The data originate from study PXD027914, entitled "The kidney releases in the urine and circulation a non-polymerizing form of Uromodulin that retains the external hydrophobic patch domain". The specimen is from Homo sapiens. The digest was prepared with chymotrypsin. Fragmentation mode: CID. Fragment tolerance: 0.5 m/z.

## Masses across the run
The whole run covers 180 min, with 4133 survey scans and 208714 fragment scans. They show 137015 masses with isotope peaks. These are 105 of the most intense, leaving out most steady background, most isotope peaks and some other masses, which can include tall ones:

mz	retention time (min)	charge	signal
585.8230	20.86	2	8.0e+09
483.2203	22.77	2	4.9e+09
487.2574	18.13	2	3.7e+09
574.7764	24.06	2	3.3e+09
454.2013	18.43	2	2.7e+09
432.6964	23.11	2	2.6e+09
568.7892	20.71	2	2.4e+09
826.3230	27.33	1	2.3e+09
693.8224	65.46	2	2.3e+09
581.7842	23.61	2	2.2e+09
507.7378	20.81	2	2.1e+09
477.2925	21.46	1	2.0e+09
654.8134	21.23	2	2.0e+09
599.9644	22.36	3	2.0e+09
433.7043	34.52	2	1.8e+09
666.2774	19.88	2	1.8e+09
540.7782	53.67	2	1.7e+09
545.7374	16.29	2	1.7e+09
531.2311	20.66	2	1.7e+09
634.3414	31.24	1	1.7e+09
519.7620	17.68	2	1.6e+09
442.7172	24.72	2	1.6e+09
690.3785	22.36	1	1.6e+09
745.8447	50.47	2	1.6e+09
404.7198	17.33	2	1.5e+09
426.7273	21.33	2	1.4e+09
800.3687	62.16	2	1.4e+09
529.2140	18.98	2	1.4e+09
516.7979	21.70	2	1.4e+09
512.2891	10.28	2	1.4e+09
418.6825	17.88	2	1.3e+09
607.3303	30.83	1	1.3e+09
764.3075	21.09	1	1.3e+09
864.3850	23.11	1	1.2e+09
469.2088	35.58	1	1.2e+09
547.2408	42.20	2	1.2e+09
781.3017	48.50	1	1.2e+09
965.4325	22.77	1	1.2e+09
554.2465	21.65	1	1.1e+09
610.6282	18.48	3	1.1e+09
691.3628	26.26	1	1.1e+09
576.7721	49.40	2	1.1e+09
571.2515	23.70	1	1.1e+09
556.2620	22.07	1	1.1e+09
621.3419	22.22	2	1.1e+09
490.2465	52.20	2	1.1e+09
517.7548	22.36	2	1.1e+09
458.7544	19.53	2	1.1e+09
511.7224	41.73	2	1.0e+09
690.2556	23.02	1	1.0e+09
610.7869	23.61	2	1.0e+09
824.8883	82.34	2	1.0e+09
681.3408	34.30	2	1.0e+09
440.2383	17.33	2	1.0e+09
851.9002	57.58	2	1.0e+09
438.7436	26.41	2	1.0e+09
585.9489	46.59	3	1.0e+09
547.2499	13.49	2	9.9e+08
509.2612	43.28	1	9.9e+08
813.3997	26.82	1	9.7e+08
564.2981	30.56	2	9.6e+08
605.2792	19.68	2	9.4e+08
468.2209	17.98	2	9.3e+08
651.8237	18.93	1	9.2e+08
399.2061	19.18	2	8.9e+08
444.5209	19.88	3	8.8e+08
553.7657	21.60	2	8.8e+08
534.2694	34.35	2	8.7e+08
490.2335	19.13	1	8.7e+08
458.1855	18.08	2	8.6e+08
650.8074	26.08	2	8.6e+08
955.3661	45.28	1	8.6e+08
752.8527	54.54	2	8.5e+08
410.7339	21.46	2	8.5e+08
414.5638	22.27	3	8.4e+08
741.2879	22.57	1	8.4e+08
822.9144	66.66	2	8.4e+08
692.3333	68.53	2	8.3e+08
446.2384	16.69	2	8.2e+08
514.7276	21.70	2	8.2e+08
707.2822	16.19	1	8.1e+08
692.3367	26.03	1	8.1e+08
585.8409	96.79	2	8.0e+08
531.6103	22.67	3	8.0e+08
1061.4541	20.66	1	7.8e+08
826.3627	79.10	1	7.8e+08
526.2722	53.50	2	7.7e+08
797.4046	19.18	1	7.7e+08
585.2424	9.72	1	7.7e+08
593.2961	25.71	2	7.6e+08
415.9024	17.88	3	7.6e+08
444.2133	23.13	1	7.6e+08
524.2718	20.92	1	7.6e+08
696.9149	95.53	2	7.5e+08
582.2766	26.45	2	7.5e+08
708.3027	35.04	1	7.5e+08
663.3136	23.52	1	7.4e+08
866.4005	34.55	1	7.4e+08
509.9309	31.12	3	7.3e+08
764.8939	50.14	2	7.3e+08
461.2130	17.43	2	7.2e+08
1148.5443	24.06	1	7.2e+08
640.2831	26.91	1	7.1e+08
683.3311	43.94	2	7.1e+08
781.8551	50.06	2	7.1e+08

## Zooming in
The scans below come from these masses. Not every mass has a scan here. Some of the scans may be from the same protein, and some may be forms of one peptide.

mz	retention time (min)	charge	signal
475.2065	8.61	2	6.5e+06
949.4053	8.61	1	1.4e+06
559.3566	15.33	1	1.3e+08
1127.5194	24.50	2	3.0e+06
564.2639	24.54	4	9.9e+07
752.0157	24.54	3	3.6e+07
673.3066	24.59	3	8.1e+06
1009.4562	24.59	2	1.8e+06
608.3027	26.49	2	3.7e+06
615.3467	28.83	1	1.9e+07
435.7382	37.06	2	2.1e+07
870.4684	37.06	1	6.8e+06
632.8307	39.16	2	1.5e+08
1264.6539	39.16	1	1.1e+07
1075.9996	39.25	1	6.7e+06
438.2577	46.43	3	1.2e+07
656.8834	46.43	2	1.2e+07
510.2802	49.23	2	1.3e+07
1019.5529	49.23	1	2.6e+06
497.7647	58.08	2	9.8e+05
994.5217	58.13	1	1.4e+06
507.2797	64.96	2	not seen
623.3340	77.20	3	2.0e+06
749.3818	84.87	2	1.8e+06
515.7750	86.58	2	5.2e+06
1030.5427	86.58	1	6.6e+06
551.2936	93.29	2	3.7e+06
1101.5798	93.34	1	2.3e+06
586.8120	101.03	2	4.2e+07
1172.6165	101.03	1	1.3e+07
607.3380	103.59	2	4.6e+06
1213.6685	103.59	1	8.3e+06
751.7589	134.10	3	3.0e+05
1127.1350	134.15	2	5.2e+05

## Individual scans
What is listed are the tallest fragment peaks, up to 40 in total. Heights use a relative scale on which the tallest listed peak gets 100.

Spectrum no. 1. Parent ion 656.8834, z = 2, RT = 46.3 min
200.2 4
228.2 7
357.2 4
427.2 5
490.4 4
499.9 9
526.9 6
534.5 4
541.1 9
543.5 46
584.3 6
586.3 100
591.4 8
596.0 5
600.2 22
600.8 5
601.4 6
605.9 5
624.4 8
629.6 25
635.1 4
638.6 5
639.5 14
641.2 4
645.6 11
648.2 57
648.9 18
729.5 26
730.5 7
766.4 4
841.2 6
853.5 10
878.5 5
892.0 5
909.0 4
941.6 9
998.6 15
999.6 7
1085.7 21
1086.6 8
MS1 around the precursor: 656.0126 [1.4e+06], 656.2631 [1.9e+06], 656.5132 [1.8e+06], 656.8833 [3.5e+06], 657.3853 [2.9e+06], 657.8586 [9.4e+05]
Hits:
  NLSGPDKRLVTL | 0.99
Ions assigned:
601.4 y5
729.5 y6
941.6 y8
998.6 y9
499.9 y9++
1085.7 y10
543.5 y10++
600.2 y11++
228.2 b2
584.3 b6
541.1 b10++
200.2 a2
648.2 parent-H2O++
730.5 y6 iso1
999.6 y9 iso1
1086.6 y10 iso1

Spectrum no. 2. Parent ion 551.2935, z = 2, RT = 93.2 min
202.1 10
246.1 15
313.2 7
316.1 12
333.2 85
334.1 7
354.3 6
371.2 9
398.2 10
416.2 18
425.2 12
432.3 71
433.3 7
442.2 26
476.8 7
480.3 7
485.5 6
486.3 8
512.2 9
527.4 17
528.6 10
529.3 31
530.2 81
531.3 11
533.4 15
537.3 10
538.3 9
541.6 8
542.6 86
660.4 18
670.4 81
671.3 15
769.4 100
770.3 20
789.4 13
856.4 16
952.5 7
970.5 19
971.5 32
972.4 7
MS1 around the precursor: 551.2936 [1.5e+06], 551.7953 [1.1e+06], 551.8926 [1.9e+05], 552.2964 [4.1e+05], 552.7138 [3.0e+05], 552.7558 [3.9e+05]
Hits:
  ALQELDVSNL | 0.99
Ions assigned:
246.1 y2
333.2 y3
432.3 y4
660.4 y6
789.4 y7
313.2 b3
442.2 b4
670.4 b6
769.4 b7
856.4 b8
970.5 b9
316.1 y3-NH3
530.2 y5-NH3
425.2 b4-NH3
537.3 b5-H2O
952.5 b9-H2O
527.4 a5
542.6 parent-H2O++
433.3 y4 iso1
531.3 y5-NH3 iso1
671.3 b6 iso1
770.3 b7 iso1

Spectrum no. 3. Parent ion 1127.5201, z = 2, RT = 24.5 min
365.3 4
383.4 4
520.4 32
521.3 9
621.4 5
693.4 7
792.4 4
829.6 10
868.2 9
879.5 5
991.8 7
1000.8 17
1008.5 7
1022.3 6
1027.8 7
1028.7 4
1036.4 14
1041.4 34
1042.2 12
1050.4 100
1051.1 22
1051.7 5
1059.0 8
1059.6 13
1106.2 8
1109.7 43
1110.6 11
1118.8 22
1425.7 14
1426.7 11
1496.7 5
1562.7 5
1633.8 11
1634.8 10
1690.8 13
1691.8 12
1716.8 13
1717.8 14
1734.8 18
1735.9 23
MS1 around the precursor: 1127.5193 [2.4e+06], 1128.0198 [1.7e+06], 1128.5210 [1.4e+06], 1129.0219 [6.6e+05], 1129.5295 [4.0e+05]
Hits:
  GPGRVPEGEEAC[Carbamidomethyl]GEAHTPPAVH | 0.99
Ions assigned:
520.4 y5
621.4 y6
829.6 y8
1690.8 y16
1022.3 y19++
693.4 b7
879.5 b9
1008.5 b10
1425.7 b14
1496.7 b15
1633.8 b16
1734.8 b17
868.2 b17++
1000.8 b20++
1716.8 b17-H2O
1050.4 y20++ or b21++
1118.8 parent-H2O++
521.3 y5 iso1
1426.7 b14 iso1
1634.8 b16 iso1
1691.8 y16 iso1
1735.9 b17 iso1

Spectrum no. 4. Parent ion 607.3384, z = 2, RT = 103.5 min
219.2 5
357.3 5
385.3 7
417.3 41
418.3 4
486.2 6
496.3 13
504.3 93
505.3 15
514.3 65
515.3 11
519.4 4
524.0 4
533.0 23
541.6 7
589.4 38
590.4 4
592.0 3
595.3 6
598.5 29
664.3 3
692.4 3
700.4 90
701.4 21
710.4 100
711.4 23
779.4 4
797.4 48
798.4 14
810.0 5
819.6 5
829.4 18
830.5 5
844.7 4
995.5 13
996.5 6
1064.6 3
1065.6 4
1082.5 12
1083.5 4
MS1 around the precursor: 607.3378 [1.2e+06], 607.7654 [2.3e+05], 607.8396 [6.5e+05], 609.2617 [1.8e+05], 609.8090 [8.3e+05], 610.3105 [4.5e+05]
Hits:
  TLGIEPVSPTSL | 0.99
Ions assigned:
219.2 y2
417.3 y4
504.3 y5
700.4 y7
829.4 y8
385.3 b4
514.3 b5
710.4 b7
797.4 b8
995.5 b10
1082.5 b11
496.3 b5-H2O
692.4 b7-H2O
779.4 b8-H2O
1064.6 b11-H2O
1065.6 b11-NH3
357.3 a4
598.5 parent-H2O++
418.3 y4 iso1
505.3 y5 iso1
515.3 b5 iso1
701.4 y7 iso1
711.4 b7 iso1
798.4 b8 iso1
830.5 y8 iso1
996.5 b10 iso1
1083.5 b11 iso1

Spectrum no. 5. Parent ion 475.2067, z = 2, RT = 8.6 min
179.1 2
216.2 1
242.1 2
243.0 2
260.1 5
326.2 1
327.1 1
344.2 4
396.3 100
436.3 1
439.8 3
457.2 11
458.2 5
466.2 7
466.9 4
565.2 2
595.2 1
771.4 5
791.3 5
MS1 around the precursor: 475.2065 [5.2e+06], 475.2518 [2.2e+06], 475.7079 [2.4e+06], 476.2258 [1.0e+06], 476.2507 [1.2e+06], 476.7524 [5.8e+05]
Hits:
  ASPEETRC[Carbamidomethyl] | 0.99
Ions assigned:
179.1 y1
436.3 y3
791.3 y6
396.3 y6++
439.8 y7++
771.4 b7
466.2 parent-H2O++

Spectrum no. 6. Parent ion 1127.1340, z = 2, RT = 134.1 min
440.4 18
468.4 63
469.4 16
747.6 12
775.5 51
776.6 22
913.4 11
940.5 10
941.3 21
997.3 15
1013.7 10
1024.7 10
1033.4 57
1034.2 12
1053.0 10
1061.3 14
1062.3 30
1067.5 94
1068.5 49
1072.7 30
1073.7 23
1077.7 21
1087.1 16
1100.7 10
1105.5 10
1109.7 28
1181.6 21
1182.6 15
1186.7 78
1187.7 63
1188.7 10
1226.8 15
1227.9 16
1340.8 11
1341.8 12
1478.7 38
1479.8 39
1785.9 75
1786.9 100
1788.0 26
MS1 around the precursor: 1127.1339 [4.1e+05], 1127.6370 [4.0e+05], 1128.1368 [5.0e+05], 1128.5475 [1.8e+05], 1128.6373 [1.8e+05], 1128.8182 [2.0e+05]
Hits:
  RVLVPPLPSLNPGPALEEGQGL | 0.90
Ions assigned:
913.4 y9
1067.5 y11
1181.6 y12
1478.7 y15
1785.9 y18
468.4 b4
775.5 b7
1072.7 b10
1186.7 b11
1340.8 b13
940.5 b18++
440.4 a4
747.6 a7
469.4 b4 iso1
776.6 b7 iso1
1068.5 y11 iso1
1073.7 b10 iso1
1182.6 y12 iso1
1187.7 b11 iso1
1479.8 y15 iso1
1786.9 y18 iso1

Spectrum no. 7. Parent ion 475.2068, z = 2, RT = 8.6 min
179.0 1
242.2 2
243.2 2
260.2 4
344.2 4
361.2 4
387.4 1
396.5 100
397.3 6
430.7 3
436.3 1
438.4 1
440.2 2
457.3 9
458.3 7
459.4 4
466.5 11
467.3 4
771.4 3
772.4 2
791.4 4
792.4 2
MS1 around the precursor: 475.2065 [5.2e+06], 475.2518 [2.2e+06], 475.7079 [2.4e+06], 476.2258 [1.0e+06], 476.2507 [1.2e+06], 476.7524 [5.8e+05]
Same precursor as scan 5 and at about the same time. Shared peaks include that scan's b7, y1, y3, y6 and y6++.
Hits:
  ASPEETRC[Carbamidomethyl] | 0.70
Ions assigned:
179.0 y1
436.3 y3
791.4 y6
396.5 y6++
771.4 b7
430.7 y7-H2O++
466.5 parent-H2O++
772.4 b7 iso1
792.4 y6 iso1

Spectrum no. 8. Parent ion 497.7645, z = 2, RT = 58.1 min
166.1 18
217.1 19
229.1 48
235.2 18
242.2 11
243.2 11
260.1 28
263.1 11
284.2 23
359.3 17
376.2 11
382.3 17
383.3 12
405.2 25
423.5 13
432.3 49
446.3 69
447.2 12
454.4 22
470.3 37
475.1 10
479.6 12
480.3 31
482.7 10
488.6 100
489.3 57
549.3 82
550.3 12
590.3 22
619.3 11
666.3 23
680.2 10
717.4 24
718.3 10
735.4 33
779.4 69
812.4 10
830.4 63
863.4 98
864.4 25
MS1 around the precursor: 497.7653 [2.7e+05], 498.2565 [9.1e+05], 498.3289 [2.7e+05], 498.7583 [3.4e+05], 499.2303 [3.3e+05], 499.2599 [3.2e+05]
Hits:
  YLQGSSVQL | 0.99
Ions assigned:
260.1 y2
359.3 y3
446.3 y4
590.3 y6
405.2 b3
549.3 b5
735.4 b7
863.4 b8
242.2 y2-H2O
619.3 b6-NH3
717.4 b7-H2O
488.6 parent-H2O++
447.2 y4 iso1
550.3 b5 iso1
864.4 b8 iso1

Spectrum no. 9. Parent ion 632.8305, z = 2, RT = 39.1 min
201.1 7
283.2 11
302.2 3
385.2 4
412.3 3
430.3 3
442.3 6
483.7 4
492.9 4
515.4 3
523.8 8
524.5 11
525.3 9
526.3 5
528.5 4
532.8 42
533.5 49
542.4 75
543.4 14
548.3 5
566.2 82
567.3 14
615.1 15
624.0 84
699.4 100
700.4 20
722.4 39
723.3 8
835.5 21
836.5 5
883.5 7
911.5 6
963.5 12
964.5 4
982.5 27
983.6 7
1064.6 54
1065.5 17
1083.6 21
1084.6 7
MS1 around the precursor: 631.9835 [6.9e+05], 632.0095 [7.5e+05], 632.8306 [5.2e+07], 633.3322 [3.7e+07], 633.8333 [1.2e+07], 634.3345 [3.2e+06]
Hits:
  TVTQLRPN[Deamidated]ATY | 0.98
Ions assigned:
283.2 y2
566.2 y5
722.4 y6
835.5 y7
963.5 y8
1064.6 y9
532.8 y9++
201.1 b2
302.2 b3
430.3 b4
543.4 b5
699.4 b6
911.5 b8
982.5 b9
1083.6 b10
542.4 b10++
548.3 y5-H2O
523.8 y9-H2O++
412.3 b4-H2O
515.4 a5
883.5 a8
624.0 parent-H2O++
567.3 y5 iso1
700.4 b6 iso1
723.3 y6 iso1
836.5 y7 iso1
983.6 b9 iso1
1084.6 b10 iso1

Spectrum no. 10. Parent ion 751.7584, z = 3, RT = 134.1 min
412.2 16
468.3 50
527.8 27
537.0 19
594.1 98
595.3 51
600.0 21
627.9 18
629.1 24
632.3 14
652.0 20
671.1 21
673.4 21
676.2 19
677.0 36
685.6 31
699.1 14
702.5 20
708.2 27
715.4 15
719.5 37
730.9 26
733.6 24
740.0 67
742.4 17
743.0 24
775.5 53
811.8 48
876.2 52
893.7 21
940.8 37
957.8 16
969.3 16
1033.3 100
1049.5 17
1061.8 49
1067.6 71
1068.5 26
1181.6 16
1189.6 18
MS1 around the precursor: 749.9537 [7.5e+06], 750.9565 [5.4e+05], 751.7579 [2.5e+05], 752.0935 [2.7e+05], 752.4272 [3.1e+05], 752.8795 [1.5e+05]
Same neutral mass as scan 6, in a different charge state and at about the same time. Recurring here: scan 6's b4, b7, b18++, y11 and y12.
Hits:
  RVLVPPLPSLNPGPALEEGQGL | 0.99
Ions assigned:
632.3 y6
1067.6 y11
1181.6 y12
468.3 b4
775.5 b7
537.0 b10++
594.1 b11++
671.1 b13++
719.5 b14++
811.8 b16++
876.2 b17++
940.8 b18++
969.3 b19++
1033.3 b20++
1061.8 b21++
1068.5 y11 iso1

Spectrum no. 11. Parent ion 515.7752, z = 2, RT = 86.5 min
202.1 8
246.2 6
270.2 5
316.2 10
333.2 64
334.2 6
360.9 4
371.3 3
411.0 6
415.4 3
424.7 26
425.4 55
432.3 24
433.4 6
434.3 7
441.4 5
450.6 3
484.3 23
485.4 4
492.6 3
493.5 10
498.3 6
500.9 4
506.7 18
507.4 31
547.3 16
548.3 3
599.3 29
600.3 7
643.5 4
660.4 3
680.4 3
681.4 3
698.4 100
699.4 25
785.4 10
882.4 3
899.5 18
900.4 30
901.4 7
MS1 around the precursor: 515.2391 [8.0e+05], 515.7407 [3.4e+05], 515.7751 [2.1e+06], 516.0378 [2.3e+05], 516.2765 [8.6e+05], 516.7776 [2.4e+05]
Against scan 2, this peptide measures about 71.04 Da lighter. The peaks in common include scan 2's y2, y3, y4 and y6. Moved by the same mass: that scan's b4 to 371.3 (b3 here), b6 to 599.3 (b5 here), b7 to 698.4 (b6 here), b8 to 785.4 (b7 here), b9 to 899.5 (b8 here).
Hits:
  LQELDVSNL | 0.99
Ions assigned:
246.2 y2
333.2 y3
432.3 y4
547.3 y5
660.4 y6
371.3 b3
484.3 b4
599.3 b5
698.4 b6
785.4 b7
899.5 b8
316.2 y3-NH3
900.4 y8-NH3
680.4 b6-H2O
681.4 b6-NH3
882.4 b8-NH3
506.7 parent-H2O++
433.4 y4 iso1
485.4 b4 iso1
548.3 y5 iso1
600.3 b5 iso1
699.4 b6 iso1
901.4 y8-NH3 iso1

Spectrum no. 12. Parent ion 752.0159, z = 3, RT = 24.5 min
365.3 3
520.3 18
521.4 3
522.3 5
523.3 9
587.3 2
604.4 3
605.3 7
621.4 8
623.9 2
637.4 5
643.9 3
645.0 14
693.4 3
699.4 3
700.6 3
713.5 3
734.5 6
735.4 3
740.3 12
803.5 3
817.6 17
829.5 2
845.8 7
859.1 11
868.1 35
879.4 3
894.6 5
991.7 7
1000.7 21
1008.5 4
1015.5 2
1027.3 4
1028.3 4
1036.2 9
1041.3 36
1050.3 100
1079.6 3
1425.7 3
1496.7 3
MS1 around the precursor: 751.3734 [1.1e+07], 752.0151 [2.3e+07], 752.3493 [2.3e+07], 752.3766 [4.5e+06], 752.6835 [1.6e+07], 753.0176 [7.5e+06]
The same neutral mass as scan 3, at another charge and at about the same time. Recurring here: scan 3's b10, b14, b15, b17++, b20++, y5, y6 and y8.
Hits:
  GPGRVPEGEEAC[Carbamidomethyl]GEAHTPPAVH | 0.99
Ions assigned:
520.3 y5
621.4 y6
829.5 y8
1015.5 y10
845.8 y16++
894.6 y17++
693.4 b7
879.4 b9
1008.5 b10
1079.6 b11
1425.7 b14
713.5 b14++
1496.7 b15
817.6 b16++
868.1 b17++
1000.7 b20++
859.1 b17-H2O++
1041.3 b21-H2O++
1050.3 b21++ or y20++
521.4 y5 iso1

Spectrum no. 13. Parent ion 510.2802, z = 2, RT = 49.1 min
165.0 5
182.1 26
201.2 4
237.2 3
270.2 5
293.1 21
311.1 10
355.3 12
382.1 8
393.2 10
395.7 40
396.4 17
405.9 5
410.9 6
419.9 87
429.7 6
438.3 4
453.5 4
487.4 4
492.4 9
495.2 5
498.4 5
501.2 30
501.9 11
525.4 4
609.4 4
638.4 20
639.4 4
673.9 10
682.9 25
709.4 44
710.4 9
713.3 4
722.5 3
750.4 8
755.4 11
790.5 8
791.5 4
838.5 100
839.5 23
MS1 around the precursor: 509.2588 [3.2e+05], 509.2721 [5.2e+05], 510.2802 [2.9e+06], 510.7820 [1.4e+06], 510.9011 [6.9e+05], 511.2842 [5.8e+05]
Hits:
  RLPASLAEY | 0.99
Ions assigned:
182.1 y1
311.1 y2
382.1 y3
495.2 y4
750.4 y7
270.2 b2
438.3 b4
525.4 b5
638.4 b6
709.4 b7
355.3 b7++
838.5 b8
419.9 b8++
165.0 y1-NH3
293.1 y2-H2O
501.2 parent-H2O++
639.4 b6 iso1
710.4 b7 iso1
839.5 b8 iso1

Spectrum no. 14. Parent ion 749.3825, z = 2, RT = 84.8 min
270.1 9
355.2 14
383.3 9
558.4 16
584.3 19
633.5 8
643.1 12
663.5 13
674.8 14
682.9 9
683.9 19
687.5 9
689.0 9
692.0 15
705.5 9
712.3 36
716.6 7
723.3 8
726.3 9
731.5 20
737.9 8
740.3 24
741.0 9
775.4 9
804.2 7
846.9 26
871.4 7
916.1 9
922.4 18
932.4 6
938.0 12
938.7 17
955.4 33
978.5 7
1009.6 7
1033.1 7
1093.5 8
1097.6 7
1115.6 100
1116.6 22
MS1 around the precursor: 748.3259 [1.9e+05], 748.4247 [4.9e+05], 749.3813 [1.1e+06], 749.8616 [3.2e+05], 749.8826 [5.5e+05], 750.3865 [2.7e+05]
Hits:
  DGPLPSGVRVDGDTL | 0.99
Ions assigned:
775.4 y7
1115.6 y11
558.4 y11++
663.5 y13++
692.0 y14++
270.1 b3
383.3 b4
723.3 b8
978.5 b10
1093.5 b11
633.5 b13++
1097.6 y11-H2O
705.5 b8-H2O
355.2 a4
740.3 parent-H2O++
1116.6 y11 iso1

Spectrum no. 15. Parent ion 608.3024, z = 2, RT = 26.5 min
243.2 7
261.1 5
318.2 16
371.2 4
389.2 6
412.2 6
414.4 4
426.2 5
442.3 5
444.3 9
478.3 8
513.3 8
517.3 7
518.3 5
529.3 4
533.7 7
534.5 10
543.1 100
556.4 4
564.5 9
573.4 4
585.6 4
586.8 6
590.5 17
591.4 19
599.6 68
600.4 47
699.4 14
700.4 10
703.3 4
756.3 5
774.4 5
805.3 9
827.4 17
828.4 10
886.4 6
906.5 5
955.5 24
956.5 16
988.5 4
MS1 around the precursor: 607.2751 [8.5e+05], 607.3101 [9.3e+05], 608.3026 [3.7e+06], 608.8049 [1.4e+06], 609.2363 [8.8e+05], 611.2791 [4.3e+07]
Hits:
  ARVDAGEGAQEL | 0.99
Ions assigned:
261.1 y2
389.2 y3
517.3 y5
703.3 y7
774.4 y8
988.5 y10
513.3 b5
699.4 b7
827.4 b9
955.5 b10
478.3 b10++
543.1 b11++
243.2 y2-H2O
371.2 y3-H2O
599.6 parent-H2O++
828.4 b9 iso1
956.5 b10 iso1

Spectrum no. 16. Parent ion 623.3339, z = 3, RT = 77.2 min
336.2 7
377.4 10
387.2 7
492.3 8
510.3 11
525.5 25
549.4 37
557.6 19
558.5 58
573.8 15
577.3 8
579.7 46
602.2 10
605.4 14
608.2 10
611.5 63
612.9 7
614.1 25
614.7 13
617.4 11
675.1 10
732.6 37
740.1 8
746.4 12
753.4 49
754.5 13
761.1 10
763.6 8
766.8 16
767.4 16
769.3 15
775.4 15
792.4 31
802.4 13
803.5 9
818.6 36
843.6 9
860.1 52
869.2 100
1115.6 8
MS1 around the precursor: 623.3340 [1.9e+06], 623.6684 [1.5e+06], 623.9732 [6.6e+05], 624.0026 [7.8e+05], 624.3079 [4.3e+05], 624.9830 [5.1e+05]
Relative to scan 14, this peptide measures about 370.23 Da heavier. Shared peaks include scan 14's y7, y11 and y11++. Moved by the same mass, divided by the ion's charge: that scan's b4 to 753.4 (b7 here), b13++ to 818.6 (b16++ here).
Hits:
  TRLDGPLPSGVRVDGDTL | 0.90
Ions assigned:
775.4 y7
1115.6 y11
558.5 y11++
614.7 y12++
753.4 b7
377.4 b7++
675.1 b13++
732.6 b14++
761.1 b15++
818.6 b16++
869.2 b17++
579.7 b17+++
387.2 y4-H2O
549.4 y11-H2O++
860.1 b17-H2O++
617.4 parent-H2O+++
754.5 b7 iso1

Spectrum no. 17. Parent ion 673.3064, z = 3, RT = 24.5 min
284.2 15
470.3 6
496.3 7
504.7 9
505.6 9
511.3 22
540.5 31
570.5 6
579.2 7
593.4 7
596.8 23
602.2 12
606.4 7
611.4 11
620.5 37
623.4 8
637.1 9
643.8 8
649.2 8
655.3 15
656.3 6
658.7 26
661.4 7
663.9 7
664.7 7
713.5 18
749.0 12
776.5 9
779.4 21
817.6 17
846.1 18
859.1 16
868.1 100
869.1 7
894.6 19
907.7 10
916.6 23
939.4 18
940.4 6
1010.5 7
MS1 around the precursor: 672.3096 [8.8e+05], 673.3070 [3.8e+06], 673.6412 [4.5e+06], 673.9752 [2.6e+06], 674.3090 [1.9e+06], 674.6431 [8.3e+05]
Compared with scan 3, this peptide measures about 236.13 Da lighter. The peaks in common include scan 3's b17++. Shifted by that mass: that scan's y5 to 284.2 (y3 here), y8 to 593.4 (y6 here).
Hits:
  GPGRVPEGEEAC[Carbamidomethyl]GEAHTPPA | 0.99
Ions assigned:
284.2 y3
593.4 y6
779.4 y8
939.4 y9
470.3 y9++
1010.5 y10
570.5 y11++
776.5 y15++
504.7 b10++
540.5 b11++
620.5 b12++
649.2 b13++
713.5 b14++
749.0 b15++
817.6 b16++
868.1 b17++
579.2 b17+++
916.6 b18++
643.8 b19+++
859.1 b17-H2O++
611.4 b12-H2O++ or b18+++
940.4 y9 iso1

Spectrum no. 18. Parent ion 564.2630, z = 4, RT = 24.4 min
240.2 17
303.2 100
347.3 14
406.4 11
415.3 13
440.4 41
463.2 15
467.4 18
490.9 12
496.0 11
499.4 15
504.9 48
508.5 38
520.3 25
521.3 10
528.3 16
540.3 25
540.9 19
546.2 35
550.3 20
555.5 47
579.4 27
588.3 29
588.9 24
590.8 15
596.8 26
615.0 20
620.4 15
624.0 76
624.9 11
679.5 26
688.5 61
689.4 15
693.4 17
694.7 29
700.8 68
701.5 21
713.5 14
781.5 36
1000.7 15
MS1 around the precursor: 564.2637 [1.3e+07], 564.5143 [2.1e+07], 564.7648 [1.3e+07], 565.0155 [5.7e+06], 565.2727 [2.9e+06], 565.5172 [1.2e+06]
The same neutral mass as scan 3, in a different charge state and at about the same time. Shared peaks include that scan's b7, b20++ and y5.
Hits:
  GPGRVPEGEEAC[Carbamidomethyl]GEAHTPPAVH | 0.90
Ions assigned:
520.3 y5
415.3 y8++
508.5 y10++
588.3 y11++
624.0 y12++
688.5 y13++
781.5 y15++
596.8 y17+++
467.4 b5
693.4 b7
347.3 b7++
440.4 b9++
504.9 b10++
540.3 b11++
620.4 b12++
713.5 b14++
1000.7 b20++
615.0 y12-H2O++
679.5 y13-H2O++
546.2 b6-H2O
579.4 y11-H2O++ or b17+++
700.8 y20+++ or b21+++
521.3 y5 iso1

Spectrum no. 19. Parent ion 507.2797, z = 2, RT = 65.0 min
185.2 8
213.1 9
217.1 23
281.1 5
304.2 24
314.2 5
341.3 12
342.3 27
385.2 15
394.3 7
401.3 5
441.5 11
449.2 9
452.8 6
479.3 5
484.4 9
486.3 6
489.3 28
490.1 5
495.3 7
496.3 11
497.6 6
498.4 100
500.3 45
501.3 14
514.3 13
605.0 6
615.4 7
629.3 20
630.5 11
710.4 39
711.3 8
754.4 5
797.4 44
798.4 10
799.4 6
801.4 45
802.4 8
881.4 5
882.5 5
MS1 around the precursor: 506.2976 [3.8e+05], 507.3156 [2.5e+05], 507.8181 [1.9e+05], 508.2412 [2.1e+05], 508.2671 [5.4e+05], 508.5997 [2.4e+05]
Relative to scan 4, the neutral mass is about 200.12 Da lighter. The peaks in common include that scan's b4, b5, b7 and b8. Moved by the same mass: scan 4's y4 to 217.1 (y2 here), y5 to 304.2 (y3 here), y7 to 500.3 (y5 here), y8 to 629.3 (y6 here).
Hits:
  TLGIEPVSPT | 0.99
Ions assigned:
217.1 y2
304.2 y3
500.3 y5
629.3 y6
385.2 b4
514.3 b5
710.4 b7
797.4 b8
496.3 b5-H2O
486.3 a5
498.4 parent-H2O++
501.3 y5 iso1
711.3 b7 iso1
798.4 b8 iso1

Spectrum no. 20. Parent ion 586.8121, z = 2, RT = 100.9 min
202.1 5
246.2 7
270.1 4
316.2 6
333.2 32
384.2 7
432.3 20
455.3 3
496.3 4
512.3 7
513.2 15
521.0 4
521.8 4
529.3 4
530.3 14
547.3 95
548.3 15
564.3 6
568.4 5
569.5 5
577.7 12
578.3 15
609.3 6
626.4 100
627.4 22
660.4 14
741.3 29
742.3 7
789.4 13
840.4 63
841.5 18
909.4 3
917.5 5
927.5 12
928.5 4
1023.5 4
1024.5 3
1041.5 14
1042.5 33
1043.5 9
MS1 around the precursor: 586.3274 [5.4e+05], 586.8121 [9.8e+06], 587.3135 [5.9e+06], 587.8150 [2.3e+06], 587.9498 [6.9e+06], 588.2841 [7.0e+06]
Compared with scan 2, the neutral mass is about 71.04 Da heavier. The peaks in common include that scan's y2, y3, y4, y6 and y7. Shifted by that mass: that scan's b3 to 384.2 (b4 here), b4 to 513.2 (b5 here), b6 to 741.3 (b7 here), b7 to 840.4 (b8 here), b8 to 927.5 (b9 here).
Hits:
  AALQELDVSNL | 0.99
Ions assigned:
246.2 y2
333.2 y3
432.3 y4
547.3 y5
660.4 y6
789.4 y7
917.5 y8
384.2 b4
513.2 b5
626.4 b6
741.3 b7
840.4 b8
927.5 b9
1041.5 b10
316.2 y3-NH3
529.3 y5-H2O
530.3 y5-NH3
496.3 b5-NH3
609.3 b6-NH3
909.4 b9-H2O
1023.5 b10-H2O
577.7 parent-H2O++
548.3 y5 iso1
627.4 b6 iso1
742.3 b7 iso1
841.5 b8 iso1
928.5 b9 iso1

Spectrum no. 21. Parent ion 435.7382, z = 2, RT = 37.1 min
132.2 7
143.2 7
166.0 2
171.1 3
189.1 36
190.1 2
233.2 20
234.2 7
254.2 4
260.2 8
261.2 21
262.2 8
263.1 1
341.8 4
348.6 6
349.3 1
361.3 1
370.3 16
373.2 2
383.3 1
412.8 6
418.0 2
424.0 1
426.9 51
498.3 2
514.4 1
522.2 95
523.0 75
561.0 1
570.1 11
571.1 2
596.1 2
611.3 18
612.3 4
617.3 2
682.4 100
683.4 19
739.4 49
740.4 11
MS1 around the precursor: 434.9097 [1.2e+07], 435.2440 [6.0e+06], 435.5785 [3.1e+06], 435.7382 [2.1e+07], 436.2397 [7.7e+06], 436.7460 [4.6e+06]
Hits:
  RPEDLAGL | 0.99
Ions assigned:
132.2 y1
189.1 y2
260.2 y3
373.2 y4
617.3 y6
254.2 b2
383.3 b3
498.3 b4
611.3 b5
682.4 b6
341.8 b6++
739.4 b7
370.3 b7++
171.1 y2-H2O
426.9 parent-H2O++
612.3 b5 iso1
683.4 b6 iso1
740.4 b7 iso1

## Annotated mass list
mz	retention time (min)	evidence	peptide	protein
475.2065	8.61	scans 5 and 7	ASPEETRC[Carbamidomethyl]	VASN
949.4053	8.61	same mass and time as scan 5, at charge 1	ASPEETRC[Carbamidomethyl]	VASN
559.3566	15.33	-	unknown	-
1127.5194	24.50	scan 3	GPGRVPEGEEAC[Carbamidomethyl]GEAHTPPAVH	VASN
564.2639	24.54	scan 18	GPGRVPEGEEAC[Carbamidomethyl]GEAHTPPAVH	VASN
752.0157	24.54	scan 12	GPGRVPEGEEAC[Carbamidomethyl]GEAHTPPAVH	VASN
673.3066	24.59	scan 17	GPGRVPEGEEAC[Carbamidomethyl]GEAHTPPA	VASN
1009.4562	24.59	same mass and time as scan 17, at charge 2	GPGRVPEGEEAC[Carbamidomethyl]GEAHTPPA	VASN
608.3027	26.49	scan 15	ARVDAGEGAQEL	NECTIN4
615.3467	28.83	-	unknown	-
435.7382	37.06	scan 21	RPEDLAGL	VASN
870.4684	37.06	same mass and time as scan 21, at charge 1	RPEDLAGL	VASN
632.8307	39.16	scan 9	TVTQLRPN[Deamidated]ATY	VASN
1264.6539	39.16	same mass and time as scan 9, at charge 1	TVTQLRPN[Deamidated]ATY	VASN
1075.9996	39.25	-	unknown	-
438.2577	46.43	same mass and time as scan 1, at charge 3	NLSGPDKRLVTL	VASN
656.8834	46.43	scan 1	NLSGPDKRLVTL	VASN
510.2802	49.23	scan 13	RLPASLAEY	VASN
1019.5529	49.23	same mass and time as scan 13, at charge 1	RLPASLAEY	VASN
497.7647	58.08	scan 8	YLQGSSVQL	VASN
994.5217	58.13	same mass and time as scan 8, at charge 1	YLQGSSVQL	VASN
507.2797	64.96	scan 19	TLGIEPVSPT	VASN
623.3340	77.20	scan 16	TRLDGPLPSGVRVDGDTL	NECTIN4
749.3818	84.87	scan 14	DGPLPSGVRVDGDTL	NECTIN4
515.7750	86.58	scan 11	LQELDVSNL	VASN
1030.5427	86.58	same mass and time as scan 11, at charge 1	LQELDVSNL	VASN
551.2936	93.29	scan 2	ALQELDVSNL	VASN
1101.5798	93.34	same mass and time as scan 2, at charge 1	ALQELDVSNL	VASN
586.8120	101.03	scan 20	AALQELDVSNL	VASN
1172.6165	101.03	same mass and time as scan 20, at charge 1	AALQELDVSNL	VASN
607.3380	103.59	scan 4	TLGIEPVSPTSL	VASN
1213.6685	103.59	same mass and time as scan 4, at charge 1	TLGIEPVSPTSL	VASN
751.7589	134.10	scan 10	RVLVPPLPSLNPGPALEEGQGL	NECTIN4
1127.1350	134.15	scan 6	RVLVPPLPSLNPGPALEEGQGL	NECTIN4

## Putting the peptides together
- Scans 1, 2, 3, 4, 5, 8, 9, 11, 12, 13, 17, 18, 19, 20 and 21: 13 peptides of Vasorin (VASN, Q6EMK4). These scans cover residues 256-274, 321-328, 465-476, 483-491, 500-531 and 539-560 of its 673 residues. Scan 7 may belong here too.
- Scans 6, 10, 14, 15 and 16: 4 peptides of Nectin-4 (NECTIN4, Q96NY8). These scans cover residues 68-79, 144-165 and 283-300 of its 510 residues.